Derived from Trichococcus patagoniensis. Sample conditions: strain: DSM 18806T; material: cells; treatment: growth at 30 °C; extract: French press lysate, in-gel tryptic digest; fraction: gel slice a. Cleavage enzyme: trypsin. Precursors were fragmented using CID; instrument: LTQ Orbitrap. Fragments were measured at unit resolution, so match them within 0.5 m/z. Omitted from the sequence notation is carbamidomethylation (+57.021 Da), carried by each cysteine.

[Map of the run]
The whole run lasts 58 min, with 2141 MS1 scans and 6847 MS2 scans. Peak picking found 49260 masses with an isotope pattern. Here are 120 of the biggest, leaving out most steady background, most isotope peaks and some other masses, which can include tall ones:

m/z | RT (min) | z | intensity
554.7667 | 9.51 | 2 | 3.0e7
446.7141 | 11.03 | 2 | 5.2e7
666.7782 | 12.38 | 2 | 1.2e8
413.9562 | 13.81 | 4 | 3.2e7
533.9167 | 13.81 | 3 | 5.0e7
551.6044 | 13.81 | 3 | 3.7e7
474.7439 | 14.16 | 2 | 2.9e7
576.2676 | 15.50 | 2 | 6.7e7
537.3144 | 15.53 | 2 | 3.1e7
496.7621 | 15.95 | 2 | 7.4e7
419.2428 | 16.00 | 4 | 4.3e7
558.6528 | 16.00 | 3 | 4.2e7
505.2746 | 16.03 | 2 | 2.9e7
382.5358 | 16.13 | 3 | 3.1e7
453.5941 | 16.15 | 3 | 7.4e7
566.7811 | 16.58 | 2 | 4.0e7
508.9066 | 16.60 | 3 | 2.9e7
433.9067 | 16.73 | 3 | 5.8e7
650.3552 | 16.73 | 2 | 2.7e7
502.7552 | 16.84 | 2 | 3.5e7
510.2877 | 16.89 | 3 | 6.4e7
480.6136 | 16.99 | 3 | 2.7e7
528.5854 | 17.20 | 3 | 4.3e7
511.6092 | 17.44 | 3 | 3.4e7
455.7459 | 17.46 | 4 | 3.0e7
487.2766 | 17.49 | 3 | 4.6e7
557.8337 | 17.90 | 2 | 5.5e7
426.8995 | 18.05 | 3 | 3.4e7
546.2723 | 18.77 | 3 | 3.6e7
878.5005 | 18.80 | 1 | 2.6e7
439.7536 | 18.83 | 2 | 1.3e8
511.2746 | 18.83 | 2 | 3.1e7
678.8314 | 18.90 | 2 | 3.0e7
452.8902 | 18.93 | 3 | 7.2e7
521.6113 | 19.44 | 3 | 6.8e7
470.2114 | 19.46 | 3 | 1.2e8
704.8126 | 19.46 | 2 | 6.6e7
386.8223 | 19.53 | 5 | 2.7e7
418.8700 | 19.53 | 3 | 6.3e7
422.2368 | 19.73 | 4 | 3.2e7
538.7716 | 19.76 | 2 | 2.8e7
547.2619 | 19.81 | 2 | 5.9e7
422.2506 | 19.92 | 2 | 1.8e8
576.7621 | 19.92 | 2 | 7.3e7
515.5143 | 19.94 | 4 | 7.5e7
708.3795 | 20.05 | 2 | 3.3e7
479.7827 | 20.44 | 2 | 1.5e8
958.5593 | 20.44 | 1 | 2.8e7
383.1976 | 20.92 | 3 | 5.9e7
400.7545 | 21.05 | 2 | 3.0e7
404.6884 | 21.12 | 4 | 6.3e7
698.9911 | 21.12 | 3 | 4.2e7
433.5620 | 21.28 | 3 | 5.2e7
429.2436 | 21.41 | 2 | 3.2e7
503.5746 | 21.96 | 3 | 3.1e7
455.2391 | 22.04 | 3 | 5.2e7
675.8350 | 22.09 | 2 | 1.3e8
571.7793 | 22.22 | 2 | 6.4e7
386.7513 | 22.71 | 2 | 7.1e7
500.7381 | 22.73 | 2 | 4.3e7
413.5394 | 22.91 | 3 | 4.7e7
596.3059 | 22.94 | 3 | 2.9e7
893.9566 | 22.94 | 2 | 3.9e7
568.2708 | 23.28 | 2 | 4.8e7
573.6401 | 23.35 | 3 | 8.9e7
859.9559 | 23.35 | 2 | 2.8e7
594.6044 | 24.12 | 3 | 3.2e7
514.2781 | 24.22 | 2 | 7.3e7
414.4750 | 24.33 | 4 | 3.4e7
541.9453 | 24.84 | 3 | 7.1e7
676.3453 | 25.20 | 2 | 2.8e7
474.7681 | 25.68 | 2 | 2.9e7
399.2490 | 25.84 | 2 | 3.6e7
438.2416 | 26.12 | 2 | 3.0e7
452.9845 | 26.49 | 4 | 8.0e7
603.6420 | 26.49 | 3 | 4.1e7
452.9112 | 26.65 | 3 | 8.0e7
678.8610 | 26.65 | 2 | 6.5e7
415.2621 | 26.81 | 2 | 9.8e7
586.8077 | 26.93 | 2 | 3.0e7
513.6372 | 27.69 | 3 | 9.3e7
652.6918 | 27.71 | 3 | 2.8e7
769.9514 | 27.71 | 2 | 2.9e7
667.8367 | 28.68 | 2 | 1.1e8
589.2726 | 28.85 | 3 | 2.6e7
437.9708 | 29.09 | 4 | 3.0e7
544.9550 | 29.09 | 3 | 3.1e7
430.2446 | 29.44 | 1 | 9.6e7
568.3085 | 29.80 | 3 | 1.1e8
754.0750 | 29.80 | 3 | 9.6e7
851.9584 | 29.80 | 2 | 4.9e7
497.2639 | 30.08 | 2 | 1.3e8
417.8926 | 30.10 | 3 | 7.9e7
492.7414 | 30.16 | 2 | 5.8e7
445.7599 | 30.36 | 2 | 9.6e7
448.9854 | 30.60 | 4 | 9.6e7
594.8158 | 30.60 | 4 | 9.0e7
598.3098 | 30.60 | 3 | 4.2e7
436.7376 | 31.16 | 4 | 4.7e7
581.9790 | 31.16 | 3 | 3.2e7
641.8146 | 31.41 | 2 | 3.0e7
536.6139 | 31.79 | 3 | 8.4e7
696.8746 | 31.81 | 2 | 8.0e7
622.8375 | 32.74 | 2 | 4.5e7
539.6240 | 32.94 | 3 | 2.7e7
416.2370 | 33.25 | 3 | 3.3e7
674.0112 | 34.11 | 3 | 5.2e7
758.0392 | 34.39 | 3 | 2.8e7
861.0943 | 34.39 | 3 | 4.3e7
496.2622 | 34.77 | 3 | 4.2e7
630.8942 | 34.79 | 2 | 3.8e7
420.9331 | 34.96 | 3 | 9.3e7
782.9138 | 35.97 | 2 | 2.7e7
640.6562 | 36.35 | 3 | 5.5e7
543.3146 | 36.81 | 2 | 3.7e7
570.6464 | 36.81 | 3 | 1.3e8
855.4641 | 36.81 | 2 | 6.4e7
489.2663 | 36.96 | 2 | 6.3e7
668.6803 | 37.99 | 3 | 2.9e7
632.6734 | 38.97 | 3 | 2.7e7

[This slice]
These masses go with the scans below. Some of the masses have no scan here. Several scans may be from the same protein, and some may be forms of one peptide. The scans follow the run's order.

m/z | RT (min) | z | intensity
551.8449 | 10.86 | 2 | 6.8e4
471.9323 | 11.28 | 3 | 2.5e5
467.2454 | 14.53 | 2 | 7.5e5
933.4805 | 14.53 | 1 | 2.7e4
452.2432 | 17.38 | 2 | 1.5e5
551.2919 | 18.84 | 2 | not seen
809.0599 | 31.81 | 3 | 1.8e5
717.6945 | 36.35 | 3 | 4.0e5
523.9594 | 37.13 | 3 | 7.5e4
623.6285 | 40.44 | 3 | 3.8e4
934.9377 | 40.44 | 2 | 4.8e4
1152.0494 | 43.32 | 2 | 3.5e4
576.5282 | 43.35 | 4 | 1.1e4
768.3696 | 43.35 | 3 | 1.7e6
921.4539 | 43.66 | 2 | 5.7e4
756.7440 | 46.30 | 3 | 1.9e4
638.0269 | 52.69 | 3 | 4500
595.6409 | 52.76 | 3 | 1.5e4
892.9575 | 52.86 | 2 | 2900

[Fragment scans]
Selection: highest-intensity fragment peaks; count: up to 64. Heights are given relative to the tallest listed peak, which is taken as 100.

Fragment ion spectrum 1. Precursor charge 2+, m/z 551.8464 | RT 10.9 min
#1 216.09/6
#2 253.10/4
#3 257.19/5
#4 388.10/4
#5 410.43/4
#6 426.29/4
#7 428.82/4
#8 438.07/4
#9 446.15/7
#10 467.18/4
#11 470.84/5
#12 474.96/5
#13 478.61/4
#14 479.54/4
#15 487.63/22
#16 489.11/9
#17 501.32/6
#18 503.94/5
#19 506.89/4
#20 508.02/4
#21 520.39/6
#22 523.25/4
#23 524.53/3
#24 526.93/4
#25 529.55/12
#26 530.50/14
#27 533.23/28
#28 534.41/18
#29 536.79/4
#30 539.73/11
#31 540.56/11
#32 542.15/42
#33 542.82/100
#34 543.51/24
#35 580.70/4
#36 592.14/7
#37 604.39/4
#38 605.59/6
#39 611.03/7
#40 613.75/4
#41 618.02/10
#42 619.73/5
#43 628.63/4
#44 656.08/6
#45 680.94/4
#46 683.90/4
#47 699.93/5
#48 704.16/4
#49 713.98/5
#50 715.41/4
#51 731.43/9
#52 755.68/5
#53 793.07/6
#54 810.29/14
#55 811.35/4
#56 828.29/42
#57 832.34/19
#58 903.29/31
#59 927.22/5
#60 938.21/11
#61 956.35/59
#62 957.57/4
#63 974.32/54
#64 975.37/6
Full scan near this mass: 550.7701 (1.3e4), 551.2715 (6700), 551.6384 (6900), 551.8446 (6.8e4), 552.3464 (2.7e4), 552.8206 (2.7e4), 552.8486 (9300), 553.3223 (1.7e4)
ID: KAATIETLKK
Conf.: very strong
Other possibilities: none in contention
Peak labels:
* 388.10 = y3
* 467.18 = b5-18
* 487.63 = y9^2+
* 489.11 = y4
* 542.82 = p-18^2+
* 618.02 = y5
* 731.43 = y6
* 810.29 = b8-18
* 828.29 = b8
* 832.34 = y7
* 903.29 = y8
* 956.35 = b9
* 974.32 = y9
* 975.37 = y9 isotope

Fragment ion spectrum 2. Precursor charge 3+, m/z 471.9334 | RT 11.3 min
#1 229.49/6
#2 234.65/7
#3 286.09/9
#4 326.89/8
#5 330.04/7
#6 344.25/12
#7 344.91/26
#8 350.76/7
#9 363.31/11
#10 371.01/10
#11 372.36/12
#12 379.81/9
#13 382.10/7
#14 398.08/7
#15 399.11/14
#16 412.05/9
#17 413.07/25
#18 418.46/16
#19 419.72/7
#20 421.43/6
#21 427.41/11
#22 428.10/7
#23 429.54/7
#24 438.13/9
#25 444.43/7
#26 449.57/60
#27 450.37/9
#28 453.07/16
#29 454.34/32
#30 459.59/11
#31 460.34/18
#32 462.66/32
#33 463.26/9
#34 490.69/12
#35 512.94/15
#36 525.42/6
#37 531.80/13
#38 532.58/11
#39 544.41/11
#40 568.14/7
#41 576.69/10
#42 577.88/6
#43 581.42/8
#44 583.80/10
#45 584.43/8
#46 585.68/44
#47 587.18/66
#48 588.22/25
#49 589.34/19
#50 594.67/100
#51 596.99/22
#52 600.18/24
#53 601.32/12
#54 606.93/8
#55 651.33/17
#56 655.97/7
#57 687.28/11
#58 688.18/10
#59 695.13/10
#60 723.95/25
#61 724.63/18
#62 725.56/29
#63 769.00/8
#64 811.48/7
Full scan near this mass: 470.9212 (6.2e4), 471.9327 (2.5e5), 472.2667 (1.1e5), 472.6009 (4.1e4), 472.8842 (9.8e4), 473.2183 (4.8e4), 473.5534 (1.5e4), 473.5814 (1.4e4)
ID: no peptide assigned

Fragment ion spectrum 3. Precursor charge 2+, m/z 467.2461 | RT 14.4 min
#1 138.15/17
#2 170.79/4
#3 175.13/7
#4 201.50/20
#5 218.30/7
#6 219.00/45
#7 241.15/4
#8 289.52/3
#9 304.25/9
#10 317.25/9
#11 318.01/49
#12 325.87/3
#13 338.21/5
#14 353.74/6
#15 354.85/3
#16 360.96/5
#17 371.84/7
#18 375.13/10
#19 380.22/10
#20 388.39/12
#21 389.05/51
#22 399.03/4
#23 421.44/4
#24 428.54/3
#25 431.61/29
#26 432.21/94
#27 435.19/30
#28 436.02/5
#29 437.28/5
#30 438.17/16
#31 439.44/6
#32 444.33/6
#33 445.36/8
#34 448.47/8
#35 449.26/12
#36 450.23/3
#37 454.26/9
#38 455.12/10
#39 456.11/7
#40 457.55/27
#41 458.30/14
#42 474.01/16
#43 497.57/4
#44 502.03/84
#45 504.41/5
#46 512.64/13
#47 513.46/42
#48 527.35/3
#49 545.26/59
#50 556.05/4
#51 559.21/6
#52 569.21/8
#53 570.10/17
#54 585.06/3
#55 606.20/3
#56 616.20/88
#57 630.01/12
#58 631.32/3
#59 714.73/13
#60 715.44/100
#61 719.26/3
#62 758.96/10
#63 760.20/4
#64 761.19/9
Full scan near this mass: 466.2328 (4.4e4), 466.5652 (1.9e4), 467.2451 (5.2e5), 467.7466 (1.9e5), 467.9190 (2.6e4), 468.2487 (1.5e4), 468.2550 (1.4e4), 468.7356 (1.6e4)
ID: AM[Oxidation]VAIGAER
Conf.: very strong
Other possibilities: none in contention
Peak labels:
* 175.13 = y1
* 219.00 = b2
* 304.25 = y2
* 318.01 = b3
* 375.13 = y3
* 389.05 = b4
* 431.61 = y8^2+
* 432.21 = y4
* 458.30 = p-18^2+
* 502.03 = b5
* 545.26 = y5
* 559.21 = b6
* 616.20 = y6
* 630.01 = b7
* 715.44 = y7

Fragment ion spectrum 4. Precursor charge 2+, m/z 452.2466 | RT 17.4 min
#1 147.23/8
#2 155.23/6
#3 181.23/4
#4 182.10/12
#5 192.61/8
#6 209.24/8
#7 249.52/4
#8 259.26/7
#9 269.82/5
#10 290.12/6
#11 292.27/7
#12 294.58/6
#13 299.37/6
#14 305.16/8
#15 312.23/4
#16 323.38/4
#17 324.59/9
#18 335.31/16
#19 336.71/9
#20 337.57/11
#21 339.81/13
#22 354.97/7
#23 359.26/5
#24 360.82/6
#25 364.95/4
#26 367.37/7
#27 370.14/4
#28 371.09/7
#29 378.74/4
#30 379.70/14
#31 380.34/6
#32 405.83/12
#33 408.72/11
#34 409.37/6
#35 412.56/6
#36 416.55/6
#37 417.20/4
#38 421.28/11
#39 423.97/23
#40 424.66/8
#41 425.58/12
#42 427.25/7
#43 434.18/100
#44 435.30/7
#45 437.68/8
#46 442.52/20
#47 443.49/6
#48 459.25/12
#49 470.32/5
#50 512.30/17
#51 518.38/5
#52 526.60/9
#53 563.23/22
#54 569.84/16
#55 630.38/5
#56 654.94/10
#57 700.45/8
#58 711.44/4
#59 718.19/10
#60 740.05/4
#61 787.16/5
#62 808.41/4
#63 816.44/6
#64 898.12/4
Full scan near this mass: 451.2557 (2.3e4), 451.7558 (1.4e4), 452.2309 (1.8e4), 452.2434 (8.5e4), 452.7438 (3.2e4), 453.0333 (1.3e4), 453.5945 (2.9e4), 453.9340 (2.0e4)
ID: unknown

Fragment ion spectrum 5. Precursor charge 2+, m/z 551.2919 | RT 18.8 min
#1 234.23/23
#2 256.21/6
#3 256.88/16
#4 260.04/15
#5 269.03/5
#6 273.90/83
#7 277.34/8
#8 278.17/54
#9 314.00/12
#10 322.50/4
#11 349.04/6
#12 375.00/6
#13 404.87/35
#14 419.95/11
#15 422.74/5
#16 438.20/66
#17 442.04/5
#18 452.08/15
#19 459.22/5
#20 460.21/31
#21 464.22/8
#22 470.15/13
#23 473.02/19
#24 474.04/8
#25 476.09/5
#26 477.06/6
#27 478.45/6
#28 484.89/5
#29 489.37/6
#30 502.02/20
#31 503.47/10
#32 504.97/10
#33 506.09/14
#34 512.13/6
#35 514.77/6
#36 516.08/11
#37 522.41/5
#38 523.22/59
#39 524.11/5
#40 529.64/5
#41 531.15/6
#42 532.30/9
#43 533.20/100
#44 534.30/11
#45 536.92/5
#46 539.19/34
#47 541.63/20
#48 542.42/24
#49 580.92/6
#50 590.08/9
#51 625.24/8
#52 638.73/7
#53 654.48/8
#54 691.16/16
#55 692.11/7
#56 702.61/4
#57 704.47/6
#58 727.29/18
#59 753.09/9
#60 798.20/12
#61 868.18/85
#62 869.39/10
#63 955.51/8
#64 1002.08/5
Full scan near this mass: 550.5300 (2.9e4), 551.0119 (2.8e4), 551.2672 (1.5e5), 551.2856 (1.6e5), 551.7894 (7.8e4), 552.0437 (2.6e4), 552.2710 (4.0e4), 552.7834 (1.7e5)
ID: VGFAHLQDSK
Conf.: very strong
Other possibilities: none in contention
Peak labels:
* 234.23 = y2
* 349.04 = y3
* 375.00 = b4
* 459.22 = y4-18
* 477.06 = y4
* 512.13 = b5
* 542.42 = p-18^2+
* 590.08 = y5
* 625.24 = b6
* 727.29 = y6
* 753.09 = b7
* 798.20 = y7
* 868.18 = b8
* 955.51 = b9

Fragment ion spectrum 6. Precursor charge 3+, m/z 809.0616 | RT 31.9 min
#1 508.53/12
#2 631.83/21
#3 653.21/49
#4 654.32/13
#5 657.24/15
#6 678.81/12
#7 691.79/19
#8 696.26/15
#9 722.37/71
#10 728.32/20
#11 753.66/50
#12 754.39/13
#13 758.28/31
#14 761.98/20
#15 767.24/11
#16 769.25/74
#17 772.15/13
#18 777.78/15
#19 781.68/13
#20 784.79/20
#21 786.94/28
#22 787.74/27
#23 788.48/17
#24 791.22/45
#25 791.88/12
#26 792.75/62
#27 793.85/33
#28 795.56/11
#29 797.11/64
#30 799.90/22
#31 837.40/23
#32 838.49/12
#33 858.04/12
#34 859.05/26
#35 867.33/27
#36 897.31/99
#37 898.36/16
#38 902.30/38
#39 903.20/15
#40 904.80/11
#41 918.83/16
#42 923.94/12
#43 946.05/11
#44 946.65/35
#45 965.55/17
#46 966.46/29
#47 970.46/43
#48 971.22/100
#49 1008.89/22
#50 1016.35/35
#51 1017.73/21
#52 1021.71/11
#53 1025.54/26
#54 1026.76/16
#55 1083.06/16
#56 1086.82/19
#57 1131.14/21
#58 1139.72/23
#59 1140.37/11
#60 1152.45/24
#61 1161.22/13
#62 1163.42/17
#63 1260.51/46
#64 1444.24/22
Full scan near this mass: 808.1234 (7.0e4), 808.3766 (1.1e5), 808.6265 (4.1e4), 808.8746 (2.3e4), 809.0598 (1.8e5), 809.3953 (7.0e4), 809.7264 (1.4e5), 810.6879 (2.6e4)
ID: SM[Oxidation]GVSTIINGGQTM[Oxidation]NPSTEDILK
Conf.: strong
Other possibilities: none in contention
Peak labels:
* 631.83 = b13^2+
* 753.66 = y14^2+ or b15-18^2+
* 867.33 = y16^2+
* 902.30 = y8
* 903.20 = y8 isotope
* 904.80 = b18^2+
* 923.94 = y17^2+
* 1016.35 = y9
* 1131.14 = b22-18^2+
* 1140.37 = b22^2+
* 1163.42 = y10

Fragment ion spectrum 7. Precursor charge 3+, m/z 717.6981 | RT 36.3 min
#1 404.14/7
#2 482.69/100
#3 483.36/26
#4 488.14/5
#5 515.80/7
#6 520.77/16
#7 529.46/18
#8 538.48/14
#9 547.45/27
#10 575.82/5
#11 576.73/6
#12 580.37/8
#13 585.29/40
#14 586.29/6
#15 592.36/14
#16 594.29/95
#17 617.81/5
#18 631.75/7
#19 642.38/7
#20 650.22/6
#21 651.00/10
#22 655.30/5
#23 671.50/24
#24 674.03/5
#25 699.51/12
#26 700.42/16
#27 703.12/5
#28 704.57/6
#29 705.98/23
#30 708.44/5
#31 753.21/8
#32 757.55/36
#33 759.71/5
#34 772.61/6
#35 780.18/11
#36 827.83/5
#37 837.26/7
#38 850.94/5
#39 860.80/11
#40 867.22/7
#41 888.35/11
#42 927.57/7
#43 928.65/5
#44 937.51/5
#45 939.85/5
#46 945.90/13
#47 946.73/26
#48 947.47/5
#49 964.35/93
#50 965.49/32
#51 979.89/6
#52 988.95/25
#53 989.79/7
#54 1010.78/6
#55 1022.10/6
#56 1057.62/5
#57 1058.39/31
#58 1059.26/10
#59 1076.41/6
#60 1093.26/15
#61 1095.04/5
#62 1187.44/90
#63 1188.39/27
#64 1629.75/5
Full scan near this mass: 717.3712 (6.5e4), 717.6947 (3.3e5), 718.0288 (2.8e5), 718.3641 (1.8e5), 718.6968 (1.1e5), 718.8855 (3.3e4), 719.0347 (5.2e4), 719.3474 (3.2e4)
ID: MQTLREEGIEPFQNGFVR
Conf.: very strong
Other possibilities: none in contention
Peak labels:
* 404.14 = y3-17
* 482.69 = y8^2+
* 520.77 = b9-18^2+
* 529.46 = b9^2+
* 547.45 = y9^2+
* 585.29 = b10-18^2+
* 592.36 = y5
* 594.29 = b10^2+
* 780.18 = b13^2+
* 837.26 = b14^2+
* 867.22 = y7
* 888.35 = b7
* 937.51 = y16-18^2+
* 939.85 = b16^2+
* 946.73 = y16^2+
* 964.35 = y8
* 965.49 = y8 isotope
* 979.89 = b17-18^2+
* 988.95 = b17^2+
* 1058.39 = b9
* 1059.26 = b9 isotope
* 1076.41 = y9-17
* 1187.44 = b10
* 1188.39 = b10 isotope

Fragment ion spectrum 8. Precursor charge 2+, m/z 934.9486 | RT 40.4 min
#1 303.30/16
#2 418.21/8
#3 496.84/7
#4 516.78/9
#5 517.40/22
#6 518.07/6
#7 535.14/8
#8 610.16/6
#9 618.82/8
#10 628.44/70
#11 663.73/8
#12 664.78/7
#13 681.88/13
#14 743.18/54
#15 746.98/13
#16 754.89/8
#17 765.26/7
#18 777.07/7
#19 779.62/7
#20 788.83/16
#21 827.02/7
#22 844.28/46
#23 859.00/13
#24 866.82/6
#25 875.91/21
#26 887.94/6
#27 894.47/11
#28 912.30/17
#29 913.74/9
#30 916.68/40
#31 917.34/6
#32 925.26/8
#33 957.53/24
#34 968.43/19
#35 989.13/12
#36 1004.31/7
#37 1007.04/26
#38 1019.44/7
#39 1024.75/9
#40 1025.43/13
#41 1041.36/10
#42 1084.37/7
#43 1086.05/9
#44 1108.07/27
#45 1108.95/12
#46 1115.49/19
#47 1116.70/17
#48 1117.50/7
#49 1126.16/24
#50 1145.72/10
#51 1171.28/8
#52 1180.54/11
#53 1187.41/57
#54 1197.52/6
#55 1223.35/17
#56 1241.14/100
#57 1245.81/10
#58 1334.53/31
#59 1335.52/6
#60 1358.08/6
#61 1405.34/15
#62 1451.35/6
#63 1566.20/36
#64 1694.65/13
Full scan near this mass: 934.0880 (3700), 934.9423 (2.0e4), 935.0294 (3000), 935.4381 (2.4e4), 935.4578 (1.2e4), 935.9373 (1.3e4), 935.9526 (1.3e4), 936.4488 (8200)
ID: EYGNAFTELTDPIDQR
Conf.: strong
Other possibilities: none in contention
Peak labels:
* 303.30 = y2
* 418.21 = y3
* 518.07 = b5-17
* 535.14 = b5
* 610.16 = y5-18
* 628.44 = y5
* 743.18 = y6
* 765.26 = b7-18
* 788.83 = y14^2+
* 844.28 = y7
* 912.30 = b8
* 957.53 = y8
* 1025.43 = b9
* 1126.16 = b10
* 1187.41 = y10
* 1223.35 = b11-18
* 1241.14 = b11
* 1334.53 = y11
* 1335.52 = y11 isotope
* 1405.34 = y12
* 1451.35 = b13
* 1694.65 = b15

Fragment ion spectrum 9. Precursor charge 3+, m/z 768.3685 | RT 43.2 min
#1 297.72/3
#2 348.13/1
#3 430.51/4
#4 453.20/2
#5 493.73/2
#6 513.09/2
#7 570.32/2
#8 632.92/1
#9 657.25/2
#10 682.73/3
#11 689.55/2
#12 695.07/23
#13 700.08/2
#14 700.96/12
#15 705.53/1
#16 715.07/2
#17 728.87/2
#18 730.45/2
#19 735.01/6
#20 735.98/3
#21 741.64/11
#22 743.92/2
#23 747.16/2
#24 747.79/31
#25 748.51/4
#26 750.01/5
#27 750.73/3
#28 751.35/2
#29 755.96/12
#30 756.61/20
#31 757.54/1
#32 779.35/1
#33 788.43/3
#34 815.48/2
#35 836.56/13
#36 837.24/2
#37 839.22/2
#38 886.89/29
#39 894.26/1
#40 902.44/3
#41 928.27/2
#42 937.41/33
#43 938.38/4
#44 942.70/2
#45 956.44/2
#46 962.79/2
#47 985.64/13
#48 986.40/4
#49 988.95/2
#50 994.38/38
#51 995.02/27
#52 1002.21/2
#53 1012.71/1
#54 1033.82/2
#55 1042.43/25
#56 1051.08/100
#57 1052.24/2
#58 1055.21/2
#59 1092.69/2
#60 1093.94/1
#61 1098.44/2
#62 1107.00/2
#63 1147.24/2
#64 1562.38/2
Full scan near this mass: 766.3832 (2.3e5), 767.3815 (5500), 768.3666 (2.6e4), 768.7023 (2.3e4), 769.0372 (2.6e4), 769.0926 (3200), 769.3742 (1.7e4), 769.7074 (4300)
ID: TTLNTTDFAEAFSHGVETAYK
Conf.: strong
Other possibilities: none in contention
Peak labels:
* 695.07 = y19-18^3+
* 735.01 = y20^3+
* 747.16 = b7
* 788.43 = b15-18^2+
* 836.56 = y15^2+
* 886.89 = y16^2+
* 902.44 = b17-18^2+
* 937.41 = y17^2+
* 985.64 = y18-18^2+
* 994.38 = y18^2+
* 1042.43 = y19-18^2+ or y19-17^2+
* 1051.08 = y19^2+

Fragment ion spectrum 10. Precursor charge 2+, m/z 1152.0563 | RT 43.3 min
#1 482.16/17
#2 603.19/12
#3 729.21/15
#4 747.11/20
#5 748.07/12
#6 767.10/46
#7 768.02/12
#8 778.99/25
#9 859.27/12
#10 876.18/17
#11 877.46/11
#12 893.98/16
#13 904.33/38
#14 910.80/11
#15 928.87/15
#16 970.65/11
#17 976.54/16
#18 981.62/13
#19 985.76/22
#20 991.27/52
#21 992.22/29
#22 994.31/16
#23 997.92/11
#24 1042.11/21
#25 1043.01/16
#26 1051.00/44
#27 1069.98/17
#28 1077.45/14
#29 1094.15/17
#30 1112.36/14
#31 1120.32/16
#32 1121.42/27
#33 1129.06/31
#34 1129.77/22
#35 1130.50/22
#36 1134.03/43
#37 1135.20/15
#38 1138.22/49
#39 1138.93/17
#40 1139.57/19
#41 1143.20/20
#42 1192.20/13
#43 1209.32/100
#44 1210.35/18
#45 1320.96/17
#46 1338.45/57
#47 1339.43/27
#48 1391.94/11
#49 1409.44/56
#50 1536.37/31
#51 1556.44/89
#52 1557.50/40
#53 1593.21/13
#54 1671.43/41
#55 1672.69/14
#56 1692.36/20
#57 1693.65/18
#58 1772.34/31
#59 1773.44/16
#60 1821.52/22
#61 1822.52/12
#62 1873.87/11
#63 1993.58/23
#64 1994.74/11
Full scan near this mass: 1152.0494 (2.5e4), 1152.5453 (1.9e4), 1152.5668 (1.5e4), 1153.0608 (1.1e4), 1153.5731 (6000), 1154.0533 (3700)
The same neutral mass as scan 9, in a different charge state and at about the same time. Shared peaks include that scan's b7, y18^2+ and y19^2+.
ID: TTLNTTDFAEAFSHGVETAYK
Conf.: very strong
Other possibilities: none in contention
Peak labels:
* 482.16 = y4
* 729.21 = b7-18
* 747.11 = b7
* 748.07 = b7 isotope
* 767.10 = y7
* 768.02 = y7 isotope
* 778.99 = y14^2+
* 876.18 = b8-18
* 893.98 = b8
* 904.33 = y8
* 991.27 = y9
* 992.22 = y9 isotope
* 994.31 = y18^2+
* 1051.00 = y19^2+
* 1094.15 = b10
* 1120.32 = y10-18
* 1138.22 = y10
* 1192.20 = y11-17
* 1209.32 = y11
* 1210.35 = y11 isotope
* 1338.45 = y12
* 1339.43 = y12 isotope
* 1409.44 = y13
* 1536.37 = b14
* 1556.44 = y14
* 1557.50 = y14 isotope
* 1671.43 = y15
* 1692.36 = b16
* 1772.34 = y16
* 1773.44 = y16 isotope
* 1821.52 = b17
* 1822.52 = b17 isotope
* 1993.58 = b19
* 1994.74 = b19 isotope

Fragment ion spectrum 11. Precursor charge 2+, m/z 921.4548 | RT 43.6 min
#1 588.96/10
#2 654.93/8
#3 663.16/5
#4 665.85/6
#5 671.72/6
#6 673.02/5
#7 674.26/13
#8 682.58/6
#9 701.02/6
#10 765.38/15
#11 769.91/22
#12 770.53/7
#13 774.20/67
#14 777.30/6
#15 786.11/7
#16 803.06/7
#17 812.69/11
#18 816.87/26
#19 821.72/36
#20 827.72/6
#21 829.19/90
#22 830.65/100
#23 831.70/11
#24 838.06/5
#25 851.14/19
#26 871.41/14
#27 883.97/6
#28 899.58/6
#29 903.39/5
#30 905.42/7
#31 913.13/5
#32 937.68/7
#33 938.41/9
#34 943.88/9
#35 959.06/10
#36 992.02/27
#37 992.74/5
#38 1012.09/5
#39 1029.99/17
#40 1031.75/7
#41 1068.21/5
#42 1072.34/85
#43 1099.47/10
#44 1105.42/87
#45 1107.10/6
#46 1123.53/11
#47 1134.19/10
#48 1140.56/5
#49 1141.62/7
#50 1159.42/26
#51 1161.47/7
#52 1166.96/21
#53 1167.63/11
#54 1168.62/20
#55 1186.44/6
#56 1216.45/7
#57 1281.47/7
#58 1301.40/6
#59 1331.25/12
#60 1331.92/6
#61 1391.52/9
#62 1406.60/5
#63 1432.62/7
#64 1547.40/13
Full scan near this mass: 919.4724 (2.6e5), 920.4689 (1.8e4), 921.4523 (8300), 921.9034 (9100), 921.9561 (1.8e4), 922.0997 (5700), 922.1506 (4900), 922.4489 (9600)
ID: LAAGEVDRFLSGDTDIY
Conf.: very strong
Other possibilities: none in contention
Peak labels:
* 769.91 = y7
* 774.20 = b15^2+
* 821.72 = b16-18^2+
* 829.19 = y15^2+
* 830.65 = b16^2+
* 959.06 = b9
* 1012.09 = y9-18
* 1029.99 = y9
* 1072.34 = b10
* 1159.42 = b11
* 1186.44 = y10
* 1216.45 = b12
* 1301.40 = y11
* 1331.25 = b13
* 1547.40 = b15

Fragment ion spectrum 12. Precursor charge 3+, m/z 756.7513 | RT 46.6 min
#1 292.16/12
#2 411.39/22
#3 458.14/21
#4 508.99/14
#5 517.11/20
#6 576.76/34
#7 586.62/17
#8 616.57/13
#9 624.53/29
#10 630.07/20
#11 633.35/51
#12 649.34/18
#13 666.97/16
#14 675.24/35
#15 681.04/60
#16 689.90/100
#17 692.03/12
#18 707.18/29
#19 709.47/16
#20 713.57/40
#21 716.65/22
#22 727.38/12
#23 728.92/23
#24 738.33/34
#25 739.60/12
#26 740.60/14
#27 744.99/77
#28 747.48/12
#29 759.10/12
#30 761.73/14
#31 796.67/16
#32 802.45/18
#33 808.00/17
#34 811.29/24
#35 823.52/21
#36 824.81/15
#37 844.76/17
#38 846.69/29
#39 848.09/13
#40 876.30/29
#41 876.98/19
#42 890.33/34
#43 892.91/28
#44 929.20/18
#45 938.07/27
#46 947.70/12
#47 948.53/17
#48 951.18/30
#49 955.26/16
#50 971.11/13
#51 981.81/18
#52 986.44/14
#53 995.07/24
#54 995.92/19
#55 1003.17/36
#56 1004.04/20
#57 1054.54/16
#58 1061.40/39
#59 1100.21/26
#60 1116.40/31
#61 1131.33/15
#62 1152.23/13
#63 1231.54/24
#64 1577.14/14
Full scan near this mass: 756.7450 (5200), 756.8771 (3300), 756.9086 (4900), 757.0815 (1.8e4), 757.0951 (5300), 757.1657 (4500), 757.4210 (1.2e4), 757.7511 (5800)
ID: AGVKKAEHTDDIIELMGTVLK
Conf.: very strong
Other possibilities: none in contention
Peak labels:
* 411.39 = b8^2+
* 517.11 = y5
* 576.76 = b11^2+
* 616.57 = y11^2+
* 633.35 = b12^2+
* 689.90 = b13^2+
* 811.29 = b15^2+
* 876.30 = b16^2+
* 890.33 = y8
* 892.91 = y16^2+
* 955.26 = b18^2+
* 986.44 = y9-17
* 1003.17 = y9
* 1004.04 = y9 isotope
* 1061.40 = b20^2+
* 1116.40 = y10
* 1152.23 = b11
* 1231.54 = y11

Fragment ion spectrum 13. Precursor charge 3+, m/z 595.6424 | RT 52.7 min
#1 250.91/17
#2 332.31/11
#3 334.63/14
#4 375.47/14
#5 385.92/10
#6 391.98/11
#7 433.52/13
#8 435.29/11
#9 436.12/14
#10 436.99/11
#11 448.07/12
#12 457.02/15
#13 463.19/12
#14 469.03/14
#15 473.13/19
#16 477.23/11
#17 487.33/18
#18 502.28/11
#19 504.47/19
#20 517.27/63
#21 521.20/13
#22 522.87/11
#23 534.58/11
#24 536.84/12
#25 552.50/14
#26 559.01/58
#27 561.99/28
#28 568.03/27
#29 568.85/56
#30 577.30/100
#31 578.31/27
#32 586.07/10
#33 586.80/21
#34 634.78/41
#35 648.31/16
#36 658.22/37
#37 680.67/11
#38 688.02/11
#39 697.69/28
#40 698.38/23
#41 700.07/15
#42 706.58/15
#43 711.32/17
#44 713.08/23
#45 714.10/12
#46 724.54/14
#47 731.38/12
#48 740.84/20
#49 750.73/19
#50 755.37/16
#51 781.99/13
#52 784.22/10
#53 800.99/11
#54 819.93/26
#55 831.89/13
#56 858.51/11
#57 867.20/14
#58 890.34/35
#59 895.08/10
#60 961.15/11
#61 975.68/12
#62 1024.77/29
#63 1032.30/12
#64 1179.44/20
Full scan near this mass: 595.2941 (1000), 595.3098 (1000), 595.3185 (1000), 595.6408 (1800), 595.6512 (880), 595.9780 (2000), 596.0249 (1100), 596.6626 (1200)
Relative to scan 12, this peptide measures about 483.33 Da lighter. Shared peaks include scan 12's y5 and y8. Shifted by that mass, divided by the ion's charge: that scan's b13^2+ to 448.07 (b8^2+ here), b16^2+ to 634.78 (b11^2+ here), b20^2+ to 819.93 (b15^2+ here).
ID: AEHTDDIIELMGTVLK
Conf.: very strong
Other possibilities: none in contention
Peak labels:
* 448.07 = b8^2+
* 502.28 = y9^2+
* 517.27 = y5
* 559.01 = y10^2+
* 568.85 = b10^2+
* 634.78 = b11^2+
* 648.31 = y6
* 724.54 = y13^2+
* 819.93 = b15^2+
* 890.34 = y8

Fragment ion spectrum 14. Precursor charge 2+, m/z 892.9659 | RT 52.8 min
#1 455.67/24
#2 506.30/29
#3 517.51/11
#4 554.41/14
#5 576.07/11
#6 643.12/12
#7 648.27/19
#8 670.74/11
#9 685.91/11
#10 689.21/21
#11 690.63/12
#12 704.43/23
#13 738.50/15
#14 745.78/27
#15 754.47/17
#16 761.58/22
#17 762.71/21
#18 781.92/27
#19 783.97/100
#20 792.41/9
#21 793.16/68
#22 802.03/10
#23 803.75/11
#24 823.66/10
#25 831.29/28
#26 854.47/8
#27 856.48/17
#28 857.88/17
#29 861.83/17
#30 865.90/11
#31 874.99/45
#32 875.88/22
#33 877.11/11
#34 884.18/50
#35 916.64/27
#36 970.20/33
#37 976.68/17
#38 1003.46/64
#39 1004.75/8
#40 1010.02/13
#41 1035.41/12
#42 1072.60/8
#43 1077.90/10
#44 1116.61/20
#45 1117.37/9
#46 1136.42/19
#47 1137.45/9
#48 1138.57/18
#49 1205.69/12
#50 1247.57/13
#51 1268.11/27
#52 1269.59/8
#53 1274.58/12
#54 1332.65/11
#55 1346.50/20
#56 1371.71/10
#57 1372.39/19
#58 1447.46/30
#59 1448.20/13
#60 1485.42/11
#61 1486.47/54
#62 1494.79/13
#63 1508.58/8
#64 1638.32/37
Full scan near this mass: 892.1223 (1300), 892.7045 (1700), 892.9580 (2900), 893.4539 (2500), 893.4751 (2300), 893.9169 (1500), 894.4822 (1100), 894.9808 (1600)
ID: AEHTDDIIELMGTVLK
Conf.: very strong
Other possibilities: none in contention
Peak labels:
* 648.27 = y6
* 781.92 = b7
* 783.97 = y14-18^2+
* 793.16 = y14^2+
* 884.18 = p-18^2+
* 1003.46 = y9
* 1116.61 = y10
* 1346.50 = y12
* 1447.46 = y13
* 1638.32 = b15

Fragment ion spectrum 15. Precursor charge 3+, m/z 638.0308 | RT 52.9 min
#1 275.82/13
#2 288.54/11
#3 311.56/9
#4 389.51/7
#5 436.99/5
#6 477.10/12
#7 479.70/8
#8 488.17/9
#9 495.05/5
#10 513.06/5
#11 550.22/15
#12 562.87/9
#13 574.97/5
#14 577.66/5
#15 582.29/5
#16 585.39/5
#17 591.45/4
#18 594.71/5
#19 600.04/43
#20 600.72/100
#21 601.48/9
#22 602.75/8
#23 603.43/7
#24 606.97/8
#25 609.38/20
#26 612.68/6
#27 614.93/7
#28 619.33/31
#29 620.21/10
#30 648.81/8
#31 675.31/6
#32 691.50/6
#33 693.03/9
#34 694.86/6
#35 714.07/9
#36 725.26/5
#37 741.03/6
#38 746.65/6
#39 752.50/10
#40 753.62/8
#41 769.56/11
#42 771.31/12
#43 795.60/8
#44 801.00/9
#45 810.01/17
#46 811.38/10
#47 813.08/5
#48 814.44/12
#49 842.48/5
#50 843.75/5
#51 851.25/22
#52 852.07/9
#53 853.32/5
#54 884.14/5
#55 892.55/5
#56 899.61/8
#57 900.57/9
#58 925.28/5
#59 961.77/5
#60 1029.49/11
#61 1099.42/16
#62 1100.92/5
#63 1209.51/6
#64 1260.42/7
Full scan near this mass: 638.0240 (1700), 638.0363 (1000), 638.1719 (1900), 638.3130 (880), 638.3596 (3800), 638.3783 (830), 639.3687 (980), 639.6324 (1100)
ID: IPYGVIAVAAGEGVHALFK
Conf.: very strong
Other possibilities: none in contention
Peak labels:
* 479.70 = y9^2+
* 550.22 = y11^2+
* 600.04 = y12^2+ or b13^2+
* 600.72 = y18^3+
* 714.07 = y6 or b7
* 771.31 = y7
* 801.00 = b17-18^2+
* 810.01 = b17^2+
* 851.25 = y17^2+
* 1099.42 = y11

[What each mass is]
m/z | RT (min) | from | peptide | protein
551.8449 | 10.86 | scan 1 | KAATIETLKK | DhaL domain-containing protein (A0A2T5IAE7)
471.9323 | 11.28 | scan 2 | no label | -
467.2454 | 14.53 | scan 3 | AM[Oxidation]VAIGAER | DhaL domain-containing protein (A0A2T5IAE7)
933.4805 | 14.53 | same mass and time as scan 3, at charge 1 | AM[Oxidation]VAIGAER | DhaL domain-containing protein (A0A2T5IAE7)
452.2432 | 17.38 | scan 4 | no label | -
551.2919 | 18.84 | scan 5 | VGFAHLQDSK | lysS
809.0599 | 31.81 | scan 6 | SM[Oxidation]GVSTIINGGQTM[Oxidation]NPSTEDILK | DhaL domain-containing protein (A0A2T5IAE7)
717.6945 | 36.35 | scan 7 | MQTLREEGIEPFQNGFVR | lysS
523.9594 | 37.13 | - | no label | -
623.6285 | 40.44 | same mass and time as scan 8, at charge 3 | EYGNAFTELTDPIDQR | lysS
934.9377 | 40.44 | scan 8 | EYGNAFTELTDPIDQR | lysS
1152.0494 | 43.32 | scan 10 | TTLNTTDFAEAFSHGVETAYK | DhaL domain-containing protein (A0A2T5IAE7)
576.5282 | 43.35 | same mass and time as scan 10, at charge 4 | TTLNTTDFAEAFSHGVETAYK | DhaL domain-containing protein (A0A2T5IAE7)
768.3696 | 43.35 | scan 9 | TTLNTTDFAEAFSHGVETAYK | DhaL domain-containing protein (A0A2T5IAE7)
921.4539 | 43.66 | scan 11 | LAAGEVDRFLSGDTDIY | Glutamate synthase (NADH) small subunit (A0A2T5IMU9)
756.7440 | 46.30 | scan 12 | AGVKKAEHTDDIIELMGTVLK | DhaL domain-containing protein (A0A2T5IAE7)
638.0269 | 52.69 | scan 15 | IPYGVIAVAAGEGVHALFK | DhaL domain-containing protein (A0A2T5IAE7)
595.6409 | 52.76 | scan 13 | AEHTDDIIELMGTVLK | DhaL domain-containing protein (A0A2T5IAE7)
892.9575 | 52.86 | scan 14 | AEHTDDIIELMGTVLK | DhaL domain-containing protein (A0A2T5IAE7)

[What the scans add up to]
- Scans 1, 3, 6, 9, 10, 12, 13, 14 and 15: 7 peptides of DhaL domain-containing protein (C8U37_12628, A0A2T5IAE7). These scans cover residues 13-21, 103-123, 143-163, 339-380 and 492-501 of its 556 residues.
- Scans 5, 7 and 8: 3 peptides of Lysine--tRNA ligase (lysS, A0A2T5IPC8). These scans cover residues 21-38, 80-89 and 417-432 of its 501 residues.